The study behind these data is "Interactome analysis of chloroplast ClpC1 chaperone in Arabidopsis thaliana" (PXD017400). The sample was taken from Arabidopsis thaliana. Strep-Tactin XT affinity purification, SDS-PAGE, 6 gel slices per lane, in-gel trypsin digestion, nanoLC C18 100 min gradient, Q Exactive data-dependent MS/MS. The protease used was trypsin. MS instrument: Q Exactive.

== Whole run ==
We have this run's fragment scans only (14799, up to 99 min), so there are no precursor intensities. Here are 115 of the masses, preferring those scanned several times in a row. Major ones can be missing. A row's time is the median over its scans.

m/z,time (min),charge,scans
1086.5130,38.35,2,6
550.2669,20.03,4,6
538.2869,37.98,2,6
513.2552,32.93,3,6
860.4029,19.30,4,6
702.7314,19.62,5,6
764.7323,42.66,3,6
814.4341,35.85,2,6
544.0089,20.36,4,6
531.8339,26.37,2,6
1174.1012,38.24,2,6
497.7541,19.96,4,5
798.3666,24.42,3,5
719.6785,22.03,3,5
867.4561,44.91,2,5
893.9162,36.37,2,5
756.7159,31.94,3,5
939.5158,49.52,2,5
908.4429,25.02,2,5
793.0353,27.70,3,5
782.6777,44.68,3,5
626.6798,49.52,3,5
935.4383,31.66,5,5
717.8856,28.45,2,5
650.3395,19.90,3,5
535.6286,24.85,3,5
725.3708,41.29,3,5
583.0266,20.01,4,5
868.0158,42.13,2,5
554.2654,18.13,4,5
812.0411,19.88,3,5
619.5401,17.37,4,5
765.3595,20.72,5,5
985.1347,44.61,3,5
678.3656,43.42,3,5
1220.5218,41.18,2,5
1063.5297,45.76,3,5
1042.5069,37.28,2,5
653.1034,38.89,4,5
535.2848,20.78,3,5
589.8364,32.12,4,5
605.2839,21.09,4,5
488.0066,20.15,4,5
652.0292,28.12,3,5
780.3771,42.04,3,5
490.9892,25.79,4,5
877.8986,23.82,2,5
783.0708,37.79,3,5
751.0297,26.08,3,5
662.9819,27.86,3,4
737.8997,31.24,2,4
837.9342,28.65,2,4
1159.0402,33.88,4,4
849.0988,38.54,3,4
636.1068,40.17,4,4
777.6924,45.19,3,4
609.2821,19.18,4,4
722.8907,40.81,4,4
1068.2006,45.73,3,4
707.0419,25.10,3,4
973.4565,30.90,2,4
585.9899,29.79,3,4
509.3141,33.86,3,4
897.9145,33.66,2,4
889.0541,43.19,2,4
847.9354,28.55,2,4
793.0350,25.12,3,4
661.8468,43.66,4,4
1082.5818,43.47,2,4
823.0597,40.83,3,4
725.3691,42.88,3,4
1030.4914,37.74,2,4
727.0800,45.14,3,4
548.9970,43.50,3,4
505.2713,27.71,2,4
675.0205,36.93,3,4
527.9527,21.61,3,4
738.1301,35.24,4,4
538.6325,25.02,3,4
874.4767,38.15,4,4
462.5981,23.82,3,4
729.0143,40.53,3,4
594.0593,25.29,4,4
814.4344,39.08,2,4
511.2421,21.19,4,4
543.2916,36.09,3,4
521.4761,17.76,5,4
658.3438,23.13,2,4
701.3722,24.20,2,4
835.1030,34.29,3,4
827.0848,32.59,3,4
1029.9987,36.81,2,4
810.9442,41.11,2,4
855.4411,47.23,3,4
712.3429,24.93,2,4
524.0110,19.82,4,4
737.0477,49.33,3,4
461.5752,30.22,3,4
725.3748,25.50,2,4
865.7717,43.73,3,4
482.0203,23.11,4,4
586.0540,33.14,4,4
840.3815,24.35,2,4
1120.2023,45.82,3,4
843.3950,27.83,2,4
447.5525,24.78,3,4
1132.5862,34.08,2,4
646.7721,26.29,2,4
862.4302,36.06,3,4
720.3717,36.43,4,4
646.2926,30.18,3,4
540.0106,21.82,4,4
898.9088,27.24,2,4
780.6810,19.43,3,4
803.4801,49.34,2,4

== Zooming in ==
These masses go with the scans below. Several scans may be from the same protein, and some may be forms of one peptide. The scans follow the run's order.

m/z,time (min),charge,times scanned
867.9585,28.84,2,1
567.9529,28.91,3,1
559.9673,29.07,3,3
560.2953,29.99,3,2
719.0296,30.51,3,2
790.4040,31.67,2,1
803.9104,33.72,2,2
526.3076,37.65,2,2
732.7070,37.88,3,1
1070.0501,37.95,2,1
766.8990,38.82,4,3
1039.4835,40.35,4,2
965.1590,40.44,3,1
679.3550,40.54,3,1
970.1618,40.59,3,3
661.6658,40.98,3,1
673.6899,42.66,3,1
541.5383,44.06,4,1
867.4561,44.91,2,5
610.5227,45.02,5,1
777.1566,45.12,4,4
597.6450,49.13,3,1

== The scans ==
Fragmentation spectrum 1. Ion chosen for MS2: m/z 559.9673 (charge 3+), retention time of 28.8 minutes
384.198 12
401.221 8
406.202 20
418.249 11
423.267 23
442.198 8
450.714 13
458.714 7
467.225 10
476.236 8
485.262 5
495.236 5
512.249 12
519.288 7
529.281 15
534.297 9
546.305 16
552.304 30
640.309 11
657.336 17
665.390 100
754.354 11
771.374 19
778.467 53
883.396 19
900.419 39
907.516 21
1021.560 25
Putative peptide: KSANQQNEILEYLK (secure)
Peak assignments: 423.267 y3 | 552.304 y4 | 665.390 y5 | 778.467 y6 | 907.516 y7 | 1021.560 y8 | 401.221 b4 | 529.281 b5 | 657.336 b6 | 771.374 b7 | 900.419 b8 | 450.714 b8++ | 534.297 y4-H2O | 512.249 b5-NH3 | 640.309 b6-NH3 | 754.354 b7-NH3 | 883.396 b8-NH3 | 442.198 b8-NH3++ | 406.202 int LEY | 485.262 int EILE

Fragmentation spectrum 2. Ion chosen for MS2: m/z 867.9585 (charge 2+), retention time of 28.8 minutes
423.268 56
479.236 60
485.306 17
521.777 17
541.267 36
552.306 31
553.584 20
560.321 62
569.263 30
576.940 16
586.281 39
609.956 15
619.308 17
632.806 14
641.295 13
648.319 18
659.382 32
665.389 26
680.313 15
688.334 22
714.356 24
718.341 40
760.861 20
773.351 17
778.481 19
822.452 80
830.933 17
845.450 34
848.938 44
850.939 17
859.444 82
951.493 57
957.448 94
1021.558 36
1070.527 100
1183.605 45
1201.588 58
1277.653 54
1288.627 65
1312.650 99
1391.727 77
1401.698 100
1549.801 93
Against scan 1, this peptide measures about 57.02 Da heavier. The peaks in common include that scan's y3, y4, y5, y6 and y8. Shifted by that mass: that scan's b6 to 714.356, b8 to 957.448.
Putative peptide: K(cam)SANQQNEILEYLK (probable)
Peak assignments: 423.268 y3 | 552.306 y4 | 665.389 y5 | 778.481 y6 | 1021.558 y8 | 1277.653 y10 | 1391.727 y11 | 1549.801 y13 | 714.356 b6 | 957.448 b8 | 1070.527 b9 | 1183.605 b10 | 1312.650 b11 | 569.263 b5-NH3 | 648.319 b11-NH3++ | 859.444 parent-NH3++

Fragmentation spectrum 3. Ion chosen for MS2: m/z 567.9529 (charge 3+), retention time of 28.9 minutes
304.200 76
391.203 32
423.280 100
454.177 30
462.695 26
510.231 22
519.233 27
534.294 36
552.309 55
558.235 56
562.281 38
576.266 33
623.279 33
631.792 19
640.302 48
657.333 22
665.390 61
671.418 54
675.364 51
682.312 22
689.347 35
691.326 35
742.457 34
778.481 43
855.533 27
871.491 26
Putative peptide: KSANQQNEILEYLK plus an aluminium ion in place of three protons (+23.958 Da), site not determined (uncertain)
Peak assignments: 552.309 y4 | 665.390 y5 | 778.481 y6 | 657.333 b6 | 462.695 b8++ | 519.233 b9++ | 640.302 b11++ | 534.294 y4-H2O | 454.177 b8-NH3++ | 510.231 b9-H2O++ | 631.792 b11-NH3++ | 562.281 parent-NH3+++

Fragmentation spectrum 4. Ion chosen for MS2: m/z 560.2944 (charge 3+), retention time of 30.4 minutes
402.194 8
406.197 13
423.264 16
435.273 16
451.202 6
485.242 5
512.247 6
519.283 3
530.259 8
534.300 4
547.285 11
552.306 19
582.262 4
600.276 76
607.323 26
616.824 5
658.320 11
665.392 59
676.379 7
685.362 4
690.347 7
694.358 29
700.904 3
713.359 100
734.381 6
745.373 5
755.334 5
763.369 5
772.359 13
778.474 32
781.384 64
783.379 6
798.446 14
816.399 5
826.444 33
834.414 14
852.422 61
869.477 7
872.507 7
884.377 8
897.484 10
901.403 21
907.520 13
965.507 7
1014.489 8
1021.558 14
Relative to scan 1, the neutral mass is about 0.98 Da heavier. The peaks in common include that scan's y3, y4, y5, y6, y7 and y8. Shifted by that mass: scan 1's b4 to 402.194, b5 to 530.259, b6 to 658.320, b7 to 772.359, b8 to 901.403.
Putative peptide: KSAN(deam)QQNEILEYLK (probable)
Peak assignments: 423.264 y3 | 552.306 y4 | 665.392 y5 | 778.474 y6 | 907.520 y7 | 1021.558 y8 | 402.194 b4 | 530.259 b5 | 658.320 b6 | 772.359 b7 | 901.403 b8 | 451.202 b8++ | 1014.489 b9 | 534.300 y4-H2O | 512.247 b5-H2O | 755.334 b7-NH3 | 884.377 b8-NH3 | 406.197 int LEY | 519.283 int ILEY

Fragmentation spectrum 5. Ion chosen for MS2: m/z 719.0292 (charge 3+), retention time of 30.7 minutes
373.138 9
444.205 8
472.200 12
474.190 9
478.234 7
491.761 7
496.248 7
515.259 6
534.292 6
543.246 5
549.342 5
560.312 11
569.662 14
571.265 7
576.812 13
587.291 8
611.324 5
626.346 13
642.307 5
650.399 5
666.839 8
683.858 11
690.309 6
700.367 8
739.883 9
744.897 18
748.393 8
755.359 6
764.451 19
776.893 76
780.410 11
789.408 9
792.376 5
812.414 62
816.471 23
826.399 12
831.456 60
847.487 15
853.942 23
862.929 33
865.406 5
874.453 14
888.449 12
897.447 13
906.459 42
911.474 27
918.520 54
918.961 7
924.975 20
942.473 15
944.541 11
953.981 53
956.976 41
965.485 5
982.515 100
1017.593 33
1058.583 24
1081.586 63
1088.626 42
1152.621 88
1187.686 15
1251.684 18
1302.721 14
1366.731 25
Putative peptide: ELTSTAGEDVAVAM(ox)NTFVKR (secure)
Peak assignments: 549.342 y4 | 650.399 y5 | 764.451 y6 | 911.474 y7 | 982.515 y8 | 491.761 y8++ | 1081.586 y9 | 1152.621 y10 | 576.812 y10++ | 1251.684 y11 | 626.346 y11++ | 1366.731 y12 | 683.858 y12++ | 748.393 y13++ | 776.893 y14++ | 812.414 y15++ | 862.929 y16++ | 906.459 y17++ | 956.976 y18++ | 918.520 y8-CH4SO | 965.485 y8-NH3 | 1088.626 y10-CH4SO | 1187.686 y11-CH4SO | 1302.721 y12-CH4SO | 739.883 y13-NH3++ | 744.897 y14-CH4SO++ | 780.410 y15-CH4SO++ | 853.942 y16-H2O++ | 874.453 y17-CH4SO++ | 897.447 y17-H2O++ | 924.975 y18-CH4SO++ | 642.307 b7-H2O | 373.138 int AGED

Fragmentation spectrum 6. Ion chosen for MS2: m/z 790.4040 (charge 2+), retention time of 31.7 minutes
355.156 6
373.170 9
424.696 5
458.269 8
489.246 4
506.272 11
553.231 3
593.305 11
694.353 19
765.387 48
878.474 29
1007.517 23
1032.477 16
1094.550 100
Putative peptide: LDSGISEIATSPSFR (secure)
Peak assignments: 506.272 y4 | 593.305 y5 | 694.353 y6 | 765.387 y7 | 878.474 y8 | 1007.517 y9 | 1094.550 y10 | 373.170 b4 | 489.246 y4-NH3

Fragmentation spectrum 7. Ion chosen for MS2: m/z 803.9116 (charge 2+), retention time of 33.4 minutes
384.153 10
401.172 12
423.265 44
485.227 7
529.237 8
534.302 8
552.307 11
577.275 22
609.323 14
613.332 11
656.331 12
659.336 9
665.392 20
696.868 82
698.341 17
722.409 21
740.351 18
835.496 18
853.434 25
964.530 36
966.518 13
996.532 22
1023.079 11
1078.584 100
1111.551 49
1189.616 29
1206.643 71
Putative peptide: SANQQNEILE(cam)YLK (favoured)
Peak assignments: 423.265 y3 | 609.323 y4 | 722.409 y5 | 835.496 y6 | 964.530 y7 | 1078.584 y8 | 1206.643 y9 | 401.172 b4 | 529.237 b5 | 1189.616 y9-NH3 | 659.336 y10-NH3++ | 384.153 b4-NH3

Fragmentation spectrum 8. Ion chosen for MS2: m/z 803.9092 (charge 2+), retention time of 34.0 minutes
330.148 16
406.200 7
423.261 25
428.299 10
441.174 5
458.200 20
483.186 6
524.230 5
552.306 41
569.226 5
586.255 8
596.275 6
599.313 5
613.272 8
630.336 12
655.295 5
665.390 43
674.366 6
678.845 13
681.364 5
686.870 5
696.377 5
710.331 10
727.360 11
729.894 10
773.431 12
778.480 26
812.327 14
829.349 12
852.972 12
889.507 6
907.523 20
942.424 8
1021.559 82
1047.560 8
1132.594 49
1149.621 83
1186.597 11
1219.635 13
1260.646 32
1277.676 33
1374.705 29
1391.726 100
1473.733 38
Putative peptide: (cam)-SANQQNEILEYLK (uncertain)
Peak assignments: 423.261 y3 | 552.306 y4 | 665.390 y5 | 778.480 y6 | 907.523 y7 | 1021.559 y8 | 1149.621 y9 | 1277.676 y10 | 1391.726 y11 | 458.200 b4 | 586.255 b5 | 829.349 b7 | 942.424 b8 | 889.507 y7-H2O | 1132.594 y9-NH3 | 1260.646 y10-NH3 | 630.336 y10-H2O++ | 1374.705 y11-NH3 | 441.174 b4-NH3 | 569.226 b5-NH3 | 812.327 b7-NH3 | 406.200 int LEY

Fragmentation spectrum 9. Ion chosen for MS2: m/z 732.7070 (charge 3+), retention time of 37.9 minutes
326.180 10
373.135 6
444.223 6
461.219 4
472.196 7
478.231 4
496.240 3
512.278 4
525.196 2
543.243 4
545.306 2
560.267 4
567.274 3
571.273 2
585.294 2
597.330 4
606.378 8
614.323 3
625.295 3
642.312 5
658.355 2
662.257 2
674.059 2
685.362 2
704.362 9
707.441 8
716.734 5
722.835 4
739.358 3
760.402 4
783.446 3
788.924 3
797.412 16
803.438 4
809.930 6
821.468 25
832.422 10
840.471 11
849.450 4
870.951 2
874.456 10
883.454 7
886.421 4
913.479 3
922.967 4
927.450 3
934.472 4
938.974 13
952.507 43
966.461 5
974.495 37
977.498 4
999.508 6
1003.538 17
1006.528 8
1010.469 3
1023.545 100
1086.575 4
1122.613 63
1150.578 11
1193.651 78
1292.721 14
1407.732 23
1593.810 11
Compared with scan 5, this peptide measures about 41.03 Da heavier. Shifted by that mass, divided by the ion's charge: scan 5's y7 to 952.507, y8 to 1023.545, y8++ to 512.278, y9 to 1122.613, y10 to 1193.651.
Putative peptide: ELTSTAGEDVAVAMNTFVK(cam)R (favoured)
Peak assignments: 606.378 y4 | 821.468 y6 | 952.507 y7 | 1023.545 y8 | 512.278 y8++ | 1122.613 y9 | 1193.651 y10 | 597.330 y10++ | 1292.721 y11 | 1593.810 y14 | 797.412 y14++ | 883.454 y16++ | 977.498 y18++ | 1006.528 y8-NH3 | 874.456 y16-H2O++ | 585.294 b6-H2O | 642.312 b7-H2O | 373.135 int AGED

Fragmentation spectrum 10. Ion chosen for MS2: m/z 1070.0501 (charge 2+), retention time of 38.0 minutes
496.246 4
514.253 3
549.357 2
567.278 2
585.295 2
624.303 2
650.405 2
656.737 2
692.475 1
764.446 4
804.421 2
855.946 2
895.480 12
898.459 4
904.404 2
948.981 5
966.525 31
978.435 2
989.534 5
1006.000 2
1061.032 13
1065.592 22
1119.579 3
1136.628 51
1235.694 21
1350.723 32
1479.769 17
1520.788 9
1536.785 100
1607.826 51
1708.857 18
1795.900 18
Compared with scan 5, the neutral mass is about 15.98 Da lighter. Shared peaks include scan 5's y5 and y6. Moved by the same mass: that scan's y7 to 895.480, y8 to 966.525, y9 to 1065.592, y10 to 1136.628, y11 to 1235.694.
Putative peptide: ELTSTAGEDVAVAMNTFVKR (secure)
Peak assignments: 549.357 y4 | 650.405 y5 | 764.446 y6 | 895.480 y7 | 966.525 y8 | 1065.592 y9 | 1136.628 y10 | 1235.694 y11 | 1350.723 y12 | 1479.769 y13 | 1536.785 y14 | 1607.826 y15 | 804.421 y15++ | 1708.857 y16 | 1795.900 y17 | 898.459 y17++ | 948.981 y18++ | 904.404 b9 | 514.253 b5-H2O | 585.295 b6-H2O | 1061.032 parent-H2O++

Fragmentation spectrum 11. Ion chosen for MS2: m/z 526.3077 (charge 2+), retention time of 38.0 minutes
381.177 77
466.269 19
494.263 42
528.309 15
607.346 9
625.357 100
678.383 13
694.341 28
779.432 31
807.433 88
Putative peptide: LAELPPGEII (probable)
Peak assignments: 528.309 y5 | 625.357 y6 | 678.383 b7 | 807.433 b8 | 607.346 y6-H2O | 779.432 a8 | 381.177 int PPGE | 494.263 int PPGEI

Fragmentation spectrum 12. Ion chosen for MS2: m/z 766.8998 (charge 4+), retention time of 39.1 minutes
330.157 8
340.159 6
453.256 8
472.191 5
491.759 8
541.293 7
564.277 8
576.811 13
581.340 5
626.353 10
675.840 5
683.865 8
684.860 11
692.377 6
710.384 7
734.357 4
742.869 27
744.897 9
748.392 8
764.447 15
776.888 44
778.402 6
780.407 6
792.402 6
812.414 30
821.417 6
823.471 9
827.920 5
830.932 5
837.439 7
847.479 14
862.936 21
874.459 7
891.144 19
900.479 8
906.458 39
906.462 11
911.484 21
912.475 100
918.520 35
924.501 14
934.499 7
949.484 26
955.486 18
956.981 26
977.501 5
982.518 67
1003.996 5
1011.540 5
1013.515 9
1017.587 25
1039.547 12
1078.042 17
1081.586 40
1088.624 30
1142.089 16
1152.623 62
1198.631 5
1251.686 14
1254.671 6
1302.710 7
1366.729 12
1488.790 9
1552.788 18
Relative to scan 5, this peptide measures about 909.50 Da heavier. Shared peaks include scan 5's y11++, y12, y12++, y13++, y14++, y15++, y16++ and y17++.
Putative peptide: SLEPQNLKELTSTAGEDVAVAM(ox)NTFVKR (secure)
Peak assignments: 764.447 y6 | 911.484 y7 | 982.518 y8 | 491.759 y8++ | 1081.586 y9 | 541.293 y9++ | 1251.686 y11 | 626.353 y11++ | 1366.729 y12 | 683.865 y12++ | 748.392 y13++ | 1552.788 y14 | 776.888 y14++ | 812.414 y15++ | 862.936 y16++ | 906.458 y17++ | 1013.515 y19++ | 1078.042 y20++ | 1142.089 y21++ | 1198.631 y22++ | 837.439 y23+++ | 912.475 y25+++ | 955.486 y26+++ | 1039.547 b9 | 1152.623 b10 | 576.811 b10++ | 956.981 b18++ | 847.479 y7-CH4SO | 918.520 y8-CH4SO | 1017.587 y9-CH4SO | 1088.624 y10-CH4SO | 1488.790 y14-CH4SO | 744.897 y14-CH4SO++ | 874.459 y17-CH4SO++ | 581.340 int PQNLK | 710.384 int PQNLKE

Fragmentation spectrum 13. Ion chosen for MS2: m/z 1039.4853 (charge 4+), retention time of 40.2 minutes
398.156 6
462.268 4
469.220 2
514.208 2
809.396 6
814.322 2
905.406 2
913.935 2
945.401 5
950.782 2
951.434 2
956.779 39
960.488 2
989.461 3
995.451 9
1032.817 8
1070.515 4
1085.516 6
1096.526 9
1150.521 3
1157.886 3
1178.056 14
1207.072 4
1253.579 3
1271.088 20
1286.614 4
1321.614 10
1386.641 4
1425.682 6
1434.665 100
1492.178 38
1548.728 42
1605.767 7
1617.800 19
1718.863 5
Putative peptide: YYAAESM(ox)LILDPETGEYSEEKTPSYGKDTLEDFFAK via the M+1 peak (probable)
Peak assignments: 1085.516 y9 | 1617.800 y14 | 809.396 y14++ | 1096.526 y19++ | 1178.056 y20++ | 1271.088 y22++ | 1321.614 y23++ | 1434.665 y25++ | 956.779 y25+++ | 1492.178 y26++ | 1548.728 y27++ | 1032.817 y27+++ | 1070.515 y28+++ | 945.401 b8 | 1286.614 b11 | 814.322 b7-H2O

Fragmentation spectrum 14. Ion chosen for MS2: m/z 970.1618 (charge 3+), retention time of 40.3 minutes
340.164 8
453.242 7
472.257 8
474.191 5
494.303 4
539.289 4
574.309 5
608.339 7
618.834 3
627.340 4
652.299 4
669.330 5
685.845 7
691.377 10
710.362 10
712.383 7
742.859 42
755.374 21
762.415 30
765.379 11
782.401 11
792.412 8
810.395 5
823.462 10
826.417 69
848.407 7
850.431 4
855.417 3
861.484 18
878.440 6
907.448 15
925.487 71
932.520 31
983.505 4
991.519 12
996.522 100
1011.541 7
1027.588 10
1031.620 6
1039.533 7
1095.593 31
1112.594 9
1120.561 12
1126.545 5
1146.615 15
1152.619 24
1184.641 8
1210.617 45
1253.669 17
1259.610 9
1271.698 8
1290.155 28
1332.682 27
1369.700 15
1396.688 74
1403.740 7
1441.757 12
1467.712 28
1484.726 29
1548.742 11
Against scan 12, this peptide measures about 156.11 Da lighter. Recurring here: that scan's b9 and b10. Shifted by that mass: scan 12's y6 to 608.339 (y5 here), y7 to 755.374 (y6 here), y8 to 826.417 (y7 here), y9 to 925.487 (y8 here), y11 to 1095.593 (y10 here).
Putative peptide: SLEPQNLKELTSTAGEDVAVAM(ox)NTFVK (secure)
Peak assignments: 494.303 y4 | 608.339 y5 | 755.374 y6 | 826.417 y7 | 925.487 y8 | 996.522 y9 | 1095.593 y10 | 1210.617 y11 | 1396.688 y13 | 1467.712 y14 | 1120.561 y21++ | 1290.155 y24++ | 669.330 b6 | 782.401 b7 | 1039.533 b9 | 1152.619 b10 | 1253.669 b11 | 627.340 b11++ | 1441.757 b13 | 907.448 b17++ | 691.377 y6-CH4SO | 762.415 y7-CH4SO | 861.484 y8-CH4SO | 932.520 y9-CH4SO | 539.289 y10-H2O++ | 1146.615 y11-CH4SO | 1332.682 y13-CH4SO | 652.299 b6-NH3 | 765.379 b7-NH3 | 618.834 b11-NH3++ | 712.383 b13-H2O++ | 983.505 b19-H2O++ | 340.164 int PQN

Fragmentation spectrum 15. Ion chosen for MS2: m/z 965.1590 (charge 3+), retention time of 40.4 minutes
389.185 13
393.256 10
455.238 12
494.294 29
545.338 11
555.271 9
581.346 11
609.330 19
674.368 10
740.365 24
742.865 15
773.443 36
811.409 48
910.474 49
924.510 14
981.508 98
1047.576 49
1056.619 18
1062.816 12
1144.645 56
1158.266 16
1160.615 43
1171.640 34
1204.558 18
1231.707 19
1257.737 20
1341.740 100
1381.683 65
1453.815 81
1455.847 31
Relative to scan 14, the neutral mass is about 15.01 Da lighter. Recurring here: that scan's y4. Shifted by that mass: scan 14's y6 to 740.365, y7 to 811.409, y8 to 910.474, y9 to 981.508, y13 to 1381.683.
Putative peptide: SLEPQNLKELTSTAGEDVAVAMN(deam)TFVK (probable)
Peak assignments: 393.256 y3 | 494.294 y4 | 609.330 y5 | 740.365 y6 | 811.409 y7 | 910.474 y8 | 981.508 y9 | 1381.683 y13 | 555.271 b5 | 581.346 int PQNLK

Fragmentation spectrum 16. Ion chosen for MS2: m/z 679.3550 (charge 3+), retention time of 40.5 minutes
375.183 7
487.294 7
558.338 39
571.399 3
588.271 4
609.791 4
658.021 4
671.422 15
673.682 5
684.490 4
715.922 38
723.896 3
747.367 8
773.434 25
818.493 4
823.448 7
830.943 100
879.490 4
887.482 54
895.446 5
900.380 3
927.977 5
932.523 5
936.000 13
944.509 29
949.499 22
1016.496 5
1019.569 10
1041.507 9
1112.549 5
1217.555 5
Putative peptide: M(ox)NIDDGRVVSNFIAQALR via the M+1 peak (secure)
Peak assignments: 487.294 y4 | 558.338 y5 | 671.422 y6 | 818.493 y7 | 932.523 y8 | 1019.569 y9 | 715.922 y13++ | 773.434 y14++ | 830.943 y15++ | 887.482 y16++ | 944.509 y17++ | 1016.496 b9 | 1217.555 b11 | 936.000 y17-NH3++ | 900.380 b8-NH3

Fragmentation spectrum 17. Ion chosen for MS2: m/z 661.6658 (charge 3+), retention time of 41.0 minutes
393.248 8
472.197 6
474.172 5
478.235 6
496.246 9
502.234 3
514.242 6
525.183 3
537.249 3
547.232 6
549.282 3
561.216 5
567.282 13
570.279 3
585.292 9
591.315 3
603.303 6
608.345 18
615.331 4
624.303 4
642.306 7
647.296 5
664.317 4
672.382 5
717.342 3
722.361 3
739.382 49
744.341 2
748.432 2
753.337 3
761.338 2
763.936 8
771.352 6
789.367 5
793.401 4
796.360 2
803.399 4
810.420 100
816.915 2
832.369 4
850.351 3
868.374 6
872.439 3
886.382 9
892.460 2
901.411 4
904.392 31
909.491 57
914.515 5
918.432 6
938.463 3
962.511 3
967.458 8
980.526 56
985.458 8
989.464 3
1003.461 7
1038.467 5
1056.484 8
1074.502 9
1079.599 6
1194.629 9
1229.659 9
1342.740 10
Against scan 10, the neutral mass is about 156.11 Da lighter. The peaks in common include scan 10's b9. Moved by the same mass: that scan's y4 to 393.248 (y3 here), y6 to 608.345 (y5 here), y7 to 739.382 (y6 here), y8 to 810.420 (y7 here), y9 to 909.491 (y8 here).
Putative peptide: ELTSTAGEDVAVAMNTFVK (secure)
Peak assignments: 393.248 y3 | 608.345 y5 | 739.382 y6 | 810.420 y7 | 909.491 y8 | 980.526 y9 | 1079.599 y10 | 1194.629 y11 | 603.303 b6 | 789.367 b8 | 904.392 b9 | 1003.461 b10 | 1074.502 b11 | 591.315 y5-NH3 | 722.361 y6-NH3 | 793.401 y7-NH3 | 892.460 y8-NH3 | 962.511 y9-H2O | 585.292 b6-H2O | 642.306 b7-H2O | 771.352 b8-H2O | 886.382 b9-H2O | 985.458 b10-H2O | 1056.484 b11-H2O

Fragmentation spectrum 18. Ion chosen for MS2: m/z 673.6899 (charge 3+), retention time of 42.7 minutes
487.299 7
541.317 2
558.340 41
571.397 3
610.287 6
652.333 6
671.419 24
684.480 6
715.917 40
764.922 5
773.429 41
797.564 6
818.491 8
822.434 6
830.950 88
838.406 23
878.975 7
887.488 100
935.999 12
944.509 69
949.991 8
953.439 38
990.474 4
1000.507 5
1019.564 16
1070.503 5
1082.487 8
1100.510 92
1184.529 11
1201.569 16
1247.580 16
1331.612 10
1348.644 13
Putative peptide: MNIDDGRVVSNFIAQALR (secure)
Peak assignments: 487.299 y4 | 558.340 y5 | 671.419 y6 | 818.491 y7 | 1019.564 y9 | 715.917 y13++ | 773.429 y14++ | 830.950 y15++ | 887.488 y16++ | 944.509 y17++ | 1000.507 b9 | 1201.569 b11 | 1348.644 b12 | 541.317 y5-NH3 | 764.922 y14-NH3++ | 822.434 y15-NH3++ | 878.975 y16-NH3++ | 935.999 y17-NH3++ | 1070.503 b10-NH3 | 1184.529 b11-NH3 | 1331.612 b12-NH3
Likely interfering peptide: VFFDWNDYLK/2 at m/z 673.83, with 652.333 y5 | 953.439 y7 | 1100.510 y8 | 1247.580 y9

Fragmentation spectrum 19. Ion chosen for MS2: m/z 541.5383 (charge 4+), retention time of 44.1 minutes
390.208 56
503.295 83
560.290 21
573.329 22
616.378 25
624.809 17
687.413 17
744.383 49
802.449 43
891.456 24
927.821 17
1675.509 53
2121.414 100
Putative peptide: HHAPSTIFLDEIDAIISQR (secure)
Peak assignments: 390.208 y3 | 503.295 y4 | 616.378 y5 | 687.413 y6 | 802.449 y7 | 744.383 b7 | 891.456 b8 | 560.290 b10++ | 624.809 b11++

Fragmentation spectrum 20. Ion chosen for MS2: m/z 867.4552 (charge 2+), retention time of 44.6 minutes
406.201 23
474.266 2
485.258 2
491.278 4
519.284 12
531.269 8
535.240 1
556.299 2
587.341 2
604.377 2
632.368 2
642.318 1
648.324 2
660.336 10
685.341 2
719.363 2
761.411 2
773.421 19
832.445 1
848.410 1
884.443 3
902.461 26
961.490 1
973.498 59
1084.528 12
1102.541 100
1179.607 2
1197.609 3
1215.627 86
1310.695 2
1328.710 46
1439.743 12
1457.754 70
Putative peptide: YIELLEAEIEELNR (secure)
Peak assignments: 660.336 y5 | 773.421 y6 | 902.461 y7 | 973.498 y8 | 1102.541 y9 | 1215.627 y10 | 1328.710 y11 | 1457.754 y12 | 406.201 b3 | 519.284 b4 | 632.368 b5 | 761.411 b6 | 832.445 b7 | 961.490 b8 | 642.318 y5-H2O | 884.443 y7-H2O | 1084.528 y9-H2O | 1197.609 y10-H2O | 1310.695 y11-H2O | 1439.743 y12-H2O | 604.377 a5

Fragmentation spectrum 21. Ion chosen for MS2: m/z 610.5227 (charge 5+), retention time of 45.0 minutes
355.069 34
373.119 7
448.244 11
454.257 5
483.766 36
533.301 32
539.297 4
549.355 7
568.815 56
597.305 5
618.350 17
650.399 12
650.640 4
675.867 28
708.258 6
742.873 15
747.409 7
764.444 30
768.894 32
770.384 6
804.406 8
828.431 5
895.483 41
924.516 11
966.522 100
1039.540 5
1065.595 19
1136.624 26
Relative to scan 12, the neutral mass is about 15.99 Da lighter. Shared peaks include scan 12's b9 and y6. Shifted by that mass, divided by the ion's charge: scan 12's y7 to 895.483, y8 to 966.522, y8++ to 483.766, y9 to 1065.595, y9++ to 533.301.
Putative peptide: SLEPQNLKELTSTAGEDVAVAMNTFVKR (probable)
Peak assignments: 549.355 y4 | 650.399 y5 | 764.444 y6 | 895.483 y7 | 448.244 y7++ | 966.522 y8 | 483.766 y8++ | 1065.595 y9 | 533.301 y9++ | 1136.624 y10 | 568.815 y10++ | 618.350 y11++ | 675.867 y12++ | 768.894 y14++ | 804.406 y15++ | 1039.540 b9 | 747.409 y6-NH3

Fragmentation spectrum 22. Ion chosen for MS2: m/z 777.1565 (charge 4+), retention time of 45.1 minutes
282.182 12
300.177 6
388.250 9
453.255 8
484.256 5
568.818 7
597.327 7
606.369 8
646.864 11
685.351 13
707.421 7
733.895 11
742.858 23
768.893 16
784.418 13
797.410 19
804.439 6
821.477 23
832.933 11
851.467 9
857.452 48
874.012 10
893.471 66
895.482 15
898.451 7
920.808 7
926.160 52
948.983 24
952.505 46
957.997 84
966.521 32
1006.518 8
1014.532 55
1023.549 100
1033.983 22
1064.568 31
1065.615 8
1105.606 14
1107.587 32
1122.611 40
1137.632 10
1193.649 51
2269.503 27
Putative peptide: SLEPQNLKELTSTAGEDVAVAMNTFVK(cam)R (outside chance)
Peak assignments: 606.369 y4 | 707.421 y5 | 821.477 y6 | 952.505 y7 | 1023.549 y8 | 1122.611 y9 | 1193.649 y10 | 597.327 y10++ | 646.864 y11++ | 768.893 y13++ | 797.410 y14++ | 832.933 y15++ | 926.160 y25+++ | 804.439 y6-NH3 | 1006.518 y8-NH3 | 893.471 b8-NH3 | 898.451 b17-H2O++

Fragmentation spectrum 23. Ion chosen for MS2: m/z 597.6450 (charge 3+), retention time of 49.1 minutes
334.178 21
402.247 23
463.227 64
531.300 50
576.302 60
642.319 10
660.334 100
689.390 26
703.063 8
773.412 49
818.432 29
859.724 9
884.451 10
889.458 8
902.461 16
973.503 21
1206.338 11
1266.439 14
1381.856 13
Relative to scan 20, the neutral mass is about 57.02 Da heavier. Recurring here: scan 20's y5, y6, y7 and y8. Shifted by that mass: scan 20's b3 to 463.227, b4 to 576.302, b5 to 689.390, b6 to 818.432, b7 to 889.458.
Putative peptide: (cam)-YIELLEAEIEELNR (favoured)
Peak assignments: 402.247 y3 | 660.334 y5 | 773.412 y6 | 902.461 y7 | 973.503 y8 | 334.178 b2 | 463.227 b3 | 576.302 b4 | 689.390 b5 | 818.432 b6 | 889.458 b7 | 642.319 y5-H2O | 884.451 y7-H2O

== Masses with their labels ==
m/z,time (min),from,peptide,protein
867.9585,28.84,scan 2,K(cam)SANQQNEILEYLK,F24D7.19
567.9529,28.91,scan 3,"KSANQQNEILEYLK plus an aluminium ion in place of three protons (+23.958 Da), site not determined (only a guess)","F24D7.19, if the peptide is right"
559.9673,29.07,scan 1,KSANQQNEILEYLK,F24D7.19
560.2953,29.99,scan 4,KSAN(deam)QQNEILEYLK,F24D7.19
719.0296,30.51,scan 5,ELTSTAGEDVAVAM(ox)NTFVKR,F24D7.19
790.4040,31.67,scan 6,LDSGISEIATSPSFR,DVR
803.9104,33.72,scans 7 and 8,SANQQNEILE(cam)YLK (uncertain),"F24D7.19, if the peptide is right"
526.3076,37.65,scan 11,LAELPPGEII,F24D7.19
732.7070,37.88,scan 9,ELTSTAGEDVAVAMNTFVK(cam)R (uncertain),"F24D7.19, if the peptide is right"
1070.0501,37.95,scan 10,ELTSTAGEDVAVAMNTFVKR,F24D7.19
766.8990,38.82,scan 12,SLEPQNLKELTSTAGEDVAVAM(ox)NTFVKR,F24D7.19
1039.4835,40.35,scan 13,YYAAESM(ox)LILDPETGEYSEEKTPSYGKDTLEDFFAK via the M+1 peak,DVR
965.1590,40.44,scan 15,SLEPQNLKELTSTAGEDVAVAMN(deam)TFVK,F24D7.19
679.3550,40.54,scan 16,M(ox)NIDDGRVVSNFIAQALR via the M+1 peak,UXS3 (or a close relative)
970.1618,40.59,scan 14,SLEPQNLKELTSTAGEDVAVAM(ox)NTFVK,F24D7.19
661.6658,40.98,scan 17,ELTSTAGEDVAVAMNTFVK,F24D7.19
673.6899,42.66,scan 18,MNIDDGRVVSNFIAQALR,UXS3 (or a close relative)
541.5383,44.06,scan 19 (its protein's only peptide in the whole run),HHAPSTIFLDEIDAIISQR,CCP1 (rests on one peptide)
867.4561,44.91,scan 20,YIELLEAEIEELNR,F24D7.19
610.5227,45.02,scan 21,SLEPQNLKELTSTAGEDVAVAMNTFVKR,F24D7.19
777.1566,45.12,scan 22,SLEPQNLKELTSTAGEDVAVAMNTFVK(cam)R (only a guess),"F24D7.19, if the peptide is right"
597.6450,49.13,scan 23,(cam)-YIELLEAEIEELNR (uncertain),"F24D7.19, if the peptide is right"

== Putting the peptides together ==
- Scans 1, 2, 4, 5, 10, 11, 12, 14, 15, 17, 20 and 21: 7 peptides of At1g63610 (F24D7.19, Q9CAC8). These scans cover residues 217-230, 235-276 and 331-340 of its 340 residues. Scans 3, 7, 8, 9, 22 and 23 may belong here too.
- Scans 6 and 13: 2 peptides of Divinyl chlorophyllide a 8-vinyl-reductase, chloroplastic (DVR, Q1H537). These scans cover residues 63-77 and 366-401 of its 417 residues.